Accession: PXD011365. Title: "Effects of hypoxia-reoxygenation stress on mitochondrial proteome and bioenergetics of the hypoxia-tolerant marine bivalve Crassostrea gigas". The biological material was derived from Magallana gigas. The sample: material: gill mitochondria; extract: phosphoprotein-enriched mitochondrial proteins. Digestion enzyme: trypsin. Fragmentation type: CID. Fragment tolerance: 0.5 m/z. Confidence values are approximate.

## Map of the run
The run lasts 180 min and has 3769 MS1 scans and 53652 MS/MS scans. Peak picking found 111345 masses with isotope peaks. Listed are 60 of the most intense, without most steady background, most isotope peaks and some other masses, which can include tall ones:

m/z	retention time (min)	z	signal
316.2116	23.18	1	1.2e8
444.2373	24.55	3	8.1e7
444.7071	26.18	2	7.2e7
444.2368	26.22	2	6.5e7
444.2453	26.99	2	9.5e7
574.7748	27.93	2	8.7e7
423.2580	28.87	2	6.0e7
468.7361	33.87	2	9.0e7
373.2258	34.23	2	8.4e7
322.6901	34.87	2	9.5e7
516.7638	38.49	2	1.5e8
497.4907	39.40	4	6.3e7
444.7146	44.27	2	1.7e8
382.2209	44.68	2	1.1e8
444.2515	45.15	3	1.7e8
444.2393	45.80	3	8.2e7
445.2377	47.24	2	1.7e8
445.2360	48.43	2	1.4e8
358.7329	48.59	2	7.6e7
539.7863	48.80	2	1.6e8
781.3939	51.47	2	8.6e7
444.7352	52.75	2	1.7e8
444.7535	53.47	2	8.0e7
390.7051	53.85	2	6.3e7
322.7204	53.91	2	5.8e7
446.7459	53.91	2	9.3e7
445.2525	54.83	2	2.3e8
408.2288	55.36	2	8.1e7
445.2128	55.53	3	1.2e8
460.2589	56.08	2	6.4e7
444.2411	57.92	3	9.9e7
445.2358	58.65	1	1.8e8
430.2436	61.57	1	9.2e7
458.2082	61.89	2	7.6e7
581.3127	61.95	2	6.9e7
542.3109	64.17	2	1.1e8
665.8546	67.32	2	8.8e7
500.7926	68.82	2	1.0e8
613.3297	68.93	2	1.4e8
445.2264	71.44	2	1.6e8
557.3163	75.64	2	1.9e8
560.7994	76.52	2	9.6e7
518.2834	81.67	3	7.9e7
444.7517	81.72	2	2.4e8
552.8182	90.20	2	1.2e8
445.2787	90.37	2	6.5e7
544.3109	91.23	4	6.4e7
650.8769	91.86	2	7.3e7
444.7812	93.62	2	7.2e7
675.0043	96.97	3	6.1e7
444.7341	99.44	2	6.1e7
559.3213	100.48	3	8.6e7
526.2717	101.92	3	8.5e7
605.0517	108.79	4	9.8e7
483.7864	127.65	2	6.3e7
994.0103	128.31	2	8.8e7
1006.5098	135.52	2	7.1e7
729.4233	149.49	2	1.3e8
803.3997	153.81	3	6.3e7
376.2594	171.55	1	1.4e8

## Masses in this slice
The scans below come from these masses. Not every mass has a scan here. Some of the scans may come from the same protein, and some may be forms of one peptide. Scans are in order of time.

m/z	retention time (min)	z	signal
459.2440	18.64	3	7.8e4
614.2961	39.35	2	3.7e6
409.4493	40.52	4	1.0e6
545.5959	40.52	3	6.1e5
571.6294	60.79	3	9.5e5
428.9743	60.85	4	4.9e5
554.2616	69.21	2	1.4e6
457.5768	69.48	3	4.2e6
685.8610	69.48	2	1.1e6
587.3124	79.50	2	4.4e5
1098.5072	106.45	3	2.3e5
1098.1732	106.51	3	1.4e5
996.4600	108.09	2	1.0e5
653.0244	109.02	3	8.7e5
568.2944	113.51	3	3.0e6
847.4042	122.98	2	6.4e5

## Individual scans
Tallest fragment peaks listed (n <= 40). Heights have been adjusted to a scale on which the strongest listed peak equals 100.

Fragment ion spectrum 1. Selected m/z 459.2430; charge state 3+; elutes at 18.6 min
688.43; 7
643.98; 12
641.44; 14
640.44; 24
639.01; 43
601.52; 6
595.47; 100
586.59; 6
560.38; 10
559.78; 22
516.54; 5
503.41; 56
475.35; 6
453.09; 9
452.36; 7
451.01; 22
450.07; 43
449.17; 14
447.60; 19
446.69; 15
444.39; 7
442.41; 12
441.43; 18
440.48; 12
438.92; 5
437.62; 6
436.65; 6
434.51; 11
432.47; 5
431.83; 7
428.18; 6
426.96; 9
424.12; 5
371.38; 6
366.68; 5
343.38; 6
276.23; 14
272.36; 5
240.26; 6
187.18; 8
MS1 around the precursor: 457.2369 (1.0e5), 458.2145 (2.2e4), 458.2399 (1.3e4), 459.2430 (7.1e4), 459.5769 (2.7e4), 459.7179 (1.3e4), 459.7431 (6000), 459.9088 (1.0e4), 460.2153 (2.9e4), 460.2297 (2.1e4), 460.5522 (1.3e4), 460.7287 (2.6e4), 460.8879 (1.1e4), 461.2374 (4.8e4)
Sequences that fit:
- VSALSEKGEGAATR	0.99
Peak annotations:
y2 +TR	276.23
y5 +GAA	475.35
y10^2	503.41
y11^2 +L	559.78
y12^2 +A	595.47
y13^2 +S	639.01
b2 +VS	187.18
b4 +AL	371.38
b13^2	601.52

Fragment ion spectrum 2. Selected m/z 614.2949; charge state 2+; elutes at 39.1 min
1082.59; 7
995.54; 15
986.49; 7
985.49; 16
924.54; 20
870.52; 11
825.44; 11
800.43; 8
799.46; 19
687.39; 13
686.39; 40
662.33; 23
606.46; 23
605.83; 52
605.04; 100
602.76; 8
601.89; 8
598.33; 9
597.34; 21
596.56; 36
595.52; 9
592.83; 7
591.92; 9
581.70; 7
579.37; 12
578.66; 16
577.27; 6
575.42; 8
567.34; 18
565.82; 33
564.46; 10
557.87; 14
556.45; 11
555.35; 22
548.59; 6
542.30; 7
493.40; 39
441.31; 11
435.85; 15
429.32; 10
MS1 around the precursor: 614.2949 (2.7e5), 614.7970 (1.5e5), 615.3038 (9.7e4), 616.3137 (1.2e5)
Sequences that fit:
- IEDALMNHER	0.99
Peak annotations:
y3 +HER	441.31
y4 +N	555.35
y5 +M	686.39
y6 +L	799.46
y7 +A	870.52
y7^2	435.85
y8 +D	985.49
y8^2	493.40
y9^2 +E	557.87
b4	429.32
b5 +L	542.30
b8 +MNH	924.54
p-18^2	605.04
y5+i	687.39
y6+i	800.43
y8+i	986.49

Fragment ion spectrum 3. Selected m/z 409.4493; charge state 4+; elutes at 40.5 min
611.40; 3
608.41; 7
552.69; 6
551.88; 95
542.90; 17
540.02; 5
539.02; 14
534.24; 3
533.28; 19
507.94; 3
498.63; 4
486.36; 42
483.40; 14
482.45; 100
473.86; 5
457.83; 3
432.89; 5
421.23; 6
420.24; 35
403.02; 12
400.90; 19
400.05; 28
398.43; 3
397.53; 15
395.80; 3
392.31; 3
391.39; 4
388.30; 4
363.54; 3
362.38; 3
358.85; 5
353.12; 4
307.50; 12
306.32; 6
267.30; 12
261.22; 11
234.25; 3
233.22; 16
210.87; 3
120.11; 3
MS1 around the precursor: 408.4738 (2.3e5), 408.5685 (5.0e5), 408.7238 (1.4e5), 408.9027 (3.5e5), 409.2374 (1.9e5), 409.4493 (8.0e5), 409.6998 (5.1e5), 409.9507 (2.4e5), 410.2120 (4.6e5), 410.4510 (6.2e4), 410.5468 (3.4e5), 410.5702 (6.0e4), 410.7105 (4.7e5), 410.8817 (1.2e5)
Sequences that fit:
- SKN[Deamidated]GRPTGDGMLNMR	0.90
Peak annotations:
y2 +MR	306.32
y3 +N	420.24
y4 +L	533.28
b4	388.30
b9^2	457.83
b10^2 +G	486.36
b11^2 +M	551.88
b12^2 +L	608.41
b11-18^2	542.90
y4^2 or b8^3	267.30
b8^2 or b12-18^3	400.05
y3+i	421.23
y4+i	534.24

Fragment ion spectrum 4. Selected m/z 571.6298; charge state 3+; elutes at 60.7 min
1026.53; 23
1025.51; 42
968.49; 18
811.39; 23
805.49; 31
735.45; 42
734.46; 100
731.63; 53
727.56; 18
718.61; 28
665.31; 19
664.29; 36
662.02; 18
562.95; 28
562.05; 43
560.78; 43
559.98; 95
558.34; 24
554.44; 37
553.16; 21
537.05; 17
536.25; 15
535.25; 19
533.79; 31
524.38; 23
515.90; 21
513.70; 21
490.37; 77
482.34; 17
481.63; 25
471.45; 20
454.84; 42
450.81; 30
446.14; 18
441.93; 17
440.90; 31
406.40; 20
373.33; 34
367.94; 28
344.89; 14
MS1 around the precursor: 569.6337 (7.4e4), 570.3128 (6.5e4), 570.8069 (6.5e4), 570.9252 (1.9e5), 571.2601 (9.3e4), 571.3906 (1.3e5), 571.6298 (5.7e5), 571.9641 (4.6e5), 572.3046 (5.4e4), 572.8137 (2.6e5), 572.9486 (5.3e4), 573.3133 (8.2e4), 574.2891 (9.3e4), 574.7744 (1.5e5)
Sequences that fit:
- NHEGHIGYAPYTILK	0.99
Peak annotations:
y3 +ILK	373.33
y6 +PYT	734.46
y6^2	367.94
y7 +A	805.49
y8 +Y	968.49
y9 +G	1025.51
y9^2	513.70
y13^2	731.63
y14^3 +H	533.79
b6^2	344.89
b8^2 +GY	454.84
b9^2 +A	490.37
b13^2	727.56
b12-18^2	662.02
b13-18^2	718.61
y6+i	735.45
y9+i	1026.53

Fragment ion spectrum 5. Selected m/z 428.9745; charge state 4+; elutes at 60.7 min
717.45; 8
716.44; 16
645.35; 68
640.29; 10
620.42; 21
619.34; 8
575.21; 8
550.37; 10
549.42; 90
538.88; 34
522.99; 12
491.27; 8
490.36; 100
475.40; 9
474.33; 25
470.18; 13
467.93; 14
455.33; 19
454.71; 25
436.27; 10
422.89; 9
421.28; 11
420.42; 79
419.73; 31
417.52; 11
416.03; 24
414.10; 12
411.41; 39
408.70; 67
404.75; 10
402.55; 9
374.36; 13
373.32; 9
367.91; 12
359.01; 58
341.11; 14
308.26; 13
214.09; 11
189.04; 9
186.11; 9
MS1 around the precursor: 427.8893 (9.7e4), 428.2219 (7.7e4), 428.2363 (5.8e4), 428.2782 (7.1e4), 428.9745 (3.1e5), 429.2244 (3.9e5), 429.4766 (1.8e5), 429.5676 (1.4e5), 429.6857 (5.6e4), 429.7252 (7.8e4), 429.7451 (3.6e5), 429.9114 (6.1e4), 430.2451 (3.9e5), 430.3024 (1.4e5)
Same neutral mass as scan 4, in a different charge state and at about the same time. Recurring here: scan 4's b8^2, b9^2 and y6^2.
Sequences that fit:
- NHEGHIGYAPYTILK	0.99
Peak annotations:
y4	474.33
y6^2 +PY	367.91
b5	575.21
b8^2 +IGY	454.71
b9^2 +A	490.36
b10^2 +P	538.88
b11^3 +Y	414.10
y5-18	619.34
y6-18	716.44
y3 or b7^2	373.32
b11^2 or y5-17	620.42
y4+i	475.40

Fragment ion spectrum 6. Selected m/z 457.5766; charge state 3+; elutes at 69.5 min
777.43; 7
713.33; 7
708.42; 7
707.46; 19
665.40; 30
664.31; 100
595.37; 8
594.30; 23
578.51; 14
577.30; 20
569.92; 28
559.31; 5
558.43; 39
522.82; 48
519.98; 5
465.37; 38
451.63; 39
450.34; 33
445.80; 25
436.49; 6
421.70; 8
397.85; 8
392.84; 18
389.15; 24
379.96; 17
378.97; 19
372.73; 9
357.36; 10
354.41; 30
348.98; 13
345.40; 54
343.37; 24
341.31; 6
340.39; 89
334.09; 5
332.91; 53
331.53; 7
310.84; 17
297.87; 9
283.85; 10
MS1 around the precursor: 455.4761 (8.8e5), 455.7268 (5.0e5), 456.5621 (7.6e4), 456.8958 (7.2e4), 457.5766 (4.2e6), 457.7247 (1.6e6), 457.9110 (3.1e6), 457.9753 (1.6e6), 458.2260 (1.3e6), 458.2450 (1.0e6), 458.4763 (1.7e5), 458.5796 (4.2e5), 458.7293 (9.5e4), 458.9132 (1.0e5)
Sequences that fit:
- TLHELLSDEVSK	0.99
Peak annotations:
y5	577.30
y6 +S	664.31
y6^2	332.91
y7 +L	777.43
y8^2 +L	445.80
b5	594.30
b5^2	297.87
b6 +L	707.46
b6^2	354.41
b7^2 +S	397.85
b9^2 +DE	519.98
b6-18^2	345.40
p-18^3	451.63
b5+i	595.37
y6+i	665.40
b6+i	708.42

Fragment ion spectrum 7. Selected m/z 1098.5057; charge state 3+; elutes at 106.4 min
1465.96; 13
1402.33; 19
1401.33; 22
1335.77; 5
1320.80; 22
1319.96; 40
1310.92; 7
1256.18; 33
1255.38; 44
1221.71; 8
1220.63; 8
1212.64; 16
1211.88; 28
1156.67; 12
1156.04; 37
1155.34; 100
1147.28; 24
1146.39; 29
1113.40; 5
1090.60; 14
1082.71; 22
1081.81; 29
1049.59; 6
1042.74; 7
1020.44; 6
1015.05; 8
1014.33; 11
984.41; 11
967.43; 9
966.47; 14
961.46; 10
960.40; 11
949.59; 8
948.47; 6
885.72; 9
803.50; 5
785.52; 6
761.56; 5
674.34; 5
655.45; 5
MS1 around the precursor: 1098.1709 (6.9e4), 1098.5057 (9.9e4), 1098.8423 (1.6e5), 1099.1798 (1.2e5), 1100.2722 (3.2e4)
Sequences that fit:
- FSQEYESIEPGQQFTWDQSNYEINKPK isolated at M+1	0.75
Peak annotations:
y10	1220.63
y11 +D	1335.77
y12^2 +W	761.56
y14^2 +FT	885.72
y15^2 +Q	949.59
y18^2 +PGQ	1090.60
y19^2 +E	1155.34
y20^2 +I	1211.88
y21^2 +S	1255.38
y22^2 +E	1319.96
y23^2 +Y	1401.33
y24^2 +E	1465.96
y25^3 +Q	1020.44
b5	655.45
b8 +ESI	984.41
b9 +E	1113.40
b8-18	966.47

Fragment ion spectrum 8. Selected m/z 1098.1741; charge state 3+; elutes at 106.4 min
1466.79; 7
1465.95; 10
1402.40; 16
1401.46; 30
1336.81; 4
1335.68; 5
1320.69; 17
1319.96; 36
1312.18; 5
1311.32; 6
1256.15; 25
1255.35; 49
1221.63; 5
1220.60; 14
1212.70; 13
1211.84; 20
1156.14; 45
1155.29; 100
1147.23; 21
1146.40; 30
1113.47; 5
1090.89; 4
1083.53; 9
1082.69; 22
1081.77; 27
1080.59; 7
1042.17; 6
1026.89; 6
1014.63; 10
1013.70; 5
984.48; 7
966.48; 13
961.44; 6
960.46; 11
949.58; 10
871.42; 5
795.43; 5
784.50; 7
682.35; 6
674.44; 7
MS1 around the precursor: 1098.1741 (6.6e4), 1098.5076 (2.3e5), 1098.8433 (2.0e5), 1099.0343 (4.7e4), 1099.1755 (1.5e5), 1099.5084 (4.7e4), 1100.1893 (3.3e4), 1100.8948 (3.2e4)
Sequences that fit:
- FSQEYESIEPGQQFTWDQSNYEINKPK	0.90
Peak annotations:
y10	1220.60
y11 +D	1335.68
y15^2	949.58
y16^2 +Q	1013.70
y17^2 +G	1042.17
y18^2 +P	1090.89
y19^2 +E	1155.29
y20^2 +I	1211.84
y21^2 +S	1255.35
y22^2 +E	1319.96
y23^2 +Y	1401.46
y24^2 +E	1465.95
b6	784.50
b7 +S	871.42
b8 +I	984.48
b9 +E	1113.47
y18-18^2	1081.77
b8-18	966.48
y10+i	1221.63
y11+i	1336.81

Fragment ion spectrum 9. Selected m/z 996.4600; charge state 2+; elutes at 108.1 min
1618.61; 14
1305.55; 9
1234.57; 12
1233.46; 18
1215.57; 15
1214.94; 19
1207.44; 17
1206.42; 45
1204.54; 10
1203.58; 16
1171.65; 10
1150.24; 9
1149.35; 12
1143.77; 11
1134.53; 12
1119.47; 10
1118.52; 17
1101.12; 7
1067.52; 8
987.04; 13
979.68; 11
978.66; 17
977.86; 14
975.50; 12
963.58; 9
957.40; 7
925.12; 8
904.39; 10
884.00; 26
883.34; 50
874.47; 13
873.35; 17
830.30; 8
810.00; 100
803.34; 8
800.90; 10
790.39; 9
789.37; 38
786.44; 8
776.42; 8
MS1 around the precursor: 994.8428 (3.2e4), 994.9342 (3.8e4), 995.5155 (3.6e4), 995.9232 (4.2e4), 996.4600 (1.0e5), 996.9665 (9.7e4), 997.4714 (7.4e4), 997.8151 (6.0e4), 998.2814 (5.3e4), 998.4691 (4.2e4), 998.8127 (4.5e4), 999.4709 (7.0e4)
Sequences that fit:
- ILFPDTVGC[Propionamide]ADPDIC[Carbamidomethyl]ER	0.90
Peak annotations:
y6	789.37
y7 +D	904.39
y8 +A	975.50
y9 +C[Propionamide]	1149.35
y10 +G	1206.42
y11 +V	1305.55
y14 +PDT	1618.61
y14^2	810.00
y15^2 +F	883.34
b7	786.44
b11	1203.58
y8-18	957.40
y6+i	790.39
y9+i	1150.24
b11+i	1204.54
y10+i	1207.44

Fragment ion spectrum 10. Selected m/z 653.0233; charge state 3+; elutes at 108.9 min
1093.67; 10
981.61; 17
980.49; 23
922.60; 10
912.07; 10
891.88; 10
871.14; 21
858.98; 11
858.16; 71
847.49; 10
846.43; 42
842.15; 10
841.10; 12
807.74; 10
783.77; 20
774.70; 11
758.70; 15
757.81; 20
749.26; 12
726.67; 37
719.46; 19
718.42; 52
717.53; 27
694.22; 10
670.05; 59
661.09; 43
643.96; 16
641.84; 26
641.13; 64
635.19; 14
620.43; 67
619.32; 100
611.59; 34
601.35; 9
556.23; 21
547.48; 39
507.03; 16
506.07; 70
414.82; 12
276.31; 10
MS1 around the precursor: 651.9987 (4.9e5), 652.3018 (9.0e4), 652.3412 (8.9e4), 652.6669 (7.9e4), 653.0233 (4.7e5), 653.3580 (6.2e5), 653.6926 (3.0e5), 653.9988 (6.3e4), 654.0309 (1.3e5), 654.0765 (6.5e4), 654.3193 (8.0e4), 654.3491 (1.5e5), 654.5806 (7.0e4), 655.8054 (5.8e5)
Sequences that fit:
- EITVQKGELLQVLDDTR	0.99
Peak annotations:
y2 +TR	276.31
y4 +DD	506.07
y5 +L	619.32
y6 +V	718.42
y7 +Q	846.43
y12^2	694.22
y13^2 +Q	757.81
y14^2 +V	807.74
y15^2 +T	858.16
b10^2	556.23
b12^2 +QV	670.05
b13^2 +L	726.67
b14^2 +D	783.77
b16^2 +DT	891.88
b9-18	980.49
b10-18	1093.67
b10-18^2	547.48
b11-18^2	611.59
b12-18^2	661.09
b13-18^2	717.53
y10^2 or y5-18	601.35
y4+i	507.03
y6+i	719.46
y7+i	847.49
b9-18+i	981.61

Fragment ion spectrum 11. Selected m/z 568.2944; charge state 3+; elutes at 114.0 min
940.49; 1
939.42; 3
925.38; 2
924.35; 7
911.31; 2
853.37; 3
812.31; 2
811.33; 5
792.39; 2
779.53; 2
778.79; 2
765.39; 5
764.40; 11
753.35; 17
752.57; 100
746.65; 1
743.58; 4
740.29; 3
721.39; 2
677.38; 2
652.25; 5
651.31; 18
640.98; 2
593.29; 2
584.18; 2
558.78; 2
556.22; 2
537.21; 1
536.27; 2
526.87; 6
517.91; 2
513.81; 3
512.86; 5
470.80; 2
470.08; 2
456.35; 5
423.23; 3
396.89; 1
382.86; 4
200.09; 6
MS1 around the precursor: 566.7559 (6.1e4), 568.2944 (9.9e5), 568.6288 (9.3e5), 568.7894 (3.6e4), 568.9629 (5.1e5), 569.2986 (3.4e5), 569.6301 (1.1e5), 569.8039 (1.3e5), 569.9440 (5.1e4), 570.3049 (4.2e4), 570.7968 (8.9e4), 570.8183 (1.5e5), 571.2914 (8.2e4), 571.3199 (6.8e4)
Sequences that fit:
- AKPPPADDFIDIFEK	0.99
Peak annotations:
y3 +FEK	423.23
y4 +I	536.27
y5 +D	651.31
y6 +I	764.40
y6^2	382.86
y7^2 +F	456.35
y13^2	752.57
b2 +AK	200.09
b7	677.38
b8 +D	792.39
b9 +F	939.42
b10^2 +I	526.87
b10-18^2	517.91
y5+i	652.25
y6+i	765.39
b9+i	940.49

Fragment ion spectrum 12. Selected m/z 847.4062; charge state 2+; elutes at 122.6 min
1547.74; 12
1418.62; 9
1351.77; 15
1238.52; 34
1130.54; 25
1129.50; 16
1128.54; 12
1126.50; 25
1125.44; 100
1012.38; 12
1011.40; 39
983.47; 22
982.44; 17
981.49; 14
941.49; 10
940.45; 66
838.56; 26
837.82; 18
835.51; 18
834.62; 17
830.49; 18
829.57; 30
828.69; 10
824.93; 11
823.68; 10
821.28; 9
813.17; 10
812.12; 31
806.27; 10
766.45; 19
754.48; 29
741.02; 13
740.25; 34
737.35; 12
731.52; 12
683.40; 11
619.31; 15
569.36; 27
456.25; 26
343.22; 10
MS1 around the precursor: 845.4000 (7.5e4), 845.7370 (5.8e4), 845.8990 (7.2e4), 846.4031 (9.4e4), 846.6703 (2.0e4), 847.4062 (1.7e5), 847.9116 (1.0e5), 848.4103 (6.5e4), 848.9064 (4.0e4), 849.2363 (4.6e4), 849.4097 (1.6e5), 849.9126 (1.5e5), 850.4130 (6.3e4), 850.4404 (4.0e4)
Sequences that fit:
- DVQLLNAC[Propionamide]FDDIEK	0.75
Peak annotations:
y5	619.31
y6 +F	766.45
y7 +C[Propionamide]	940.45
y8 +A	1011.40
y9 +N	1125.44
y10 +L	1238.52
y11 +L	1351.77
y12^2 +Q	740.25
b3 +DVQ	343.22
b4 +L	456.25
b5 +L	569.36
b6 +N	683.40
b7 +A	754.48
b12	1418.62
b13 +E	1547.74
y12-18^2	731.52
b7-17	737.35
p-18^2	838.56
y7+i	941.49
y8+i	1012.38
y9+i	1126.50

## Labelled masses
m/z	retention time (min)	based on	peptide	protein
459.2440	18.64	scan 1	VSALSEKGEGAATR	protein-tyrosine-phosphatase (A0A8W8NZ04)
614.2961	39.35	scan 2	IEDALMNHER	SH3 domain-containing protein (A0A8W8NMK0)
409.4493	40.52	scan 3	SKN[Deamidated]GRPTGDGMLNMR	SH3 domain-containing protein (A0A8W8NMK0)
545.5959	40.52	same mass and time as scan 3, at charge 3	SKN[Deamidated]GRPTGDGMLNMR	SH3 domain-containing protein (A0A8W8NMK0)
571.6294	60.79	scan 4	NHEGHIGYAPYTILK	SH3 domain-containing protein (A0A8W8NMK0)
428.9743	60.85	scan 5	NHEGHIGYAPYTILK	SH3 domain-containing protein (A0A8W8NMK0)
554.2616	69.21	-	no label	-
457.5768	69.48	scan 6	TLHELLSDEVSK	ferroxidase (A0A8W8I1J6)
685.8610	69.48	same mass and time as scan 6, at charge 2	TLHELLSDEVSK	ferroxidase (A0A8W8I1J6)
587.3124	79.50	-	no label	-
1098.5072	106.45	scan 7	FSQEYESIEPGQQFTWDQSNYEINKPK isolated at M+1 (uncertain)	protein-tyrosine-phosphatase (A0A8W8NZ04), if the peptide is right
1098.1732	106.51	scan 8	FSQEYESIEPGQQFTWDQSNYEINKPK	protein-tyrosine-phosphatase (A0A8W8NZ04)
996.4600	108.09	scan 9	ILFPDTVGC[Propionamide]ADPDIC[Carbamidomethyl]ER	Sodium/glucose cotransporter (Q5QGY5)
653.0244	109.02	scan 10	EITVQKGELLQVLDDTR	SH3 domain-containing protein (A0A8W8NMK0)
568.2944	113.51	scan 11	AKPPPADDFIDIFEK	SH3 domain-containing protein (A0A8W8NMK0)
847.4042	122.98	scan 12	DVQLLNAC[Propionamide]FDDIEK (uncertain)	SH3 domain-containing protein (A0A8W8NMK0), if the peptide is right

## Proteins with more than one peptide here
- Scans 1 and 8: 2 peptides of protein-tyrosine-phosphatase (A0A8W8NZ04, Magallana gigas). These scans cover residues 484-497 and 1381-1407 of its 1936 residues. Scan 7 may belong here too.
- Scans 2, 3, 4, 5, 10 and 11: 5 peptides of SH3 domain-containing protein (A0A8W8NMK0, Magallana gigas). These scans cover residues 356-385, 514-523, 656-672 and 679-693 of its 1032 residues. Scan 12 may belong here too.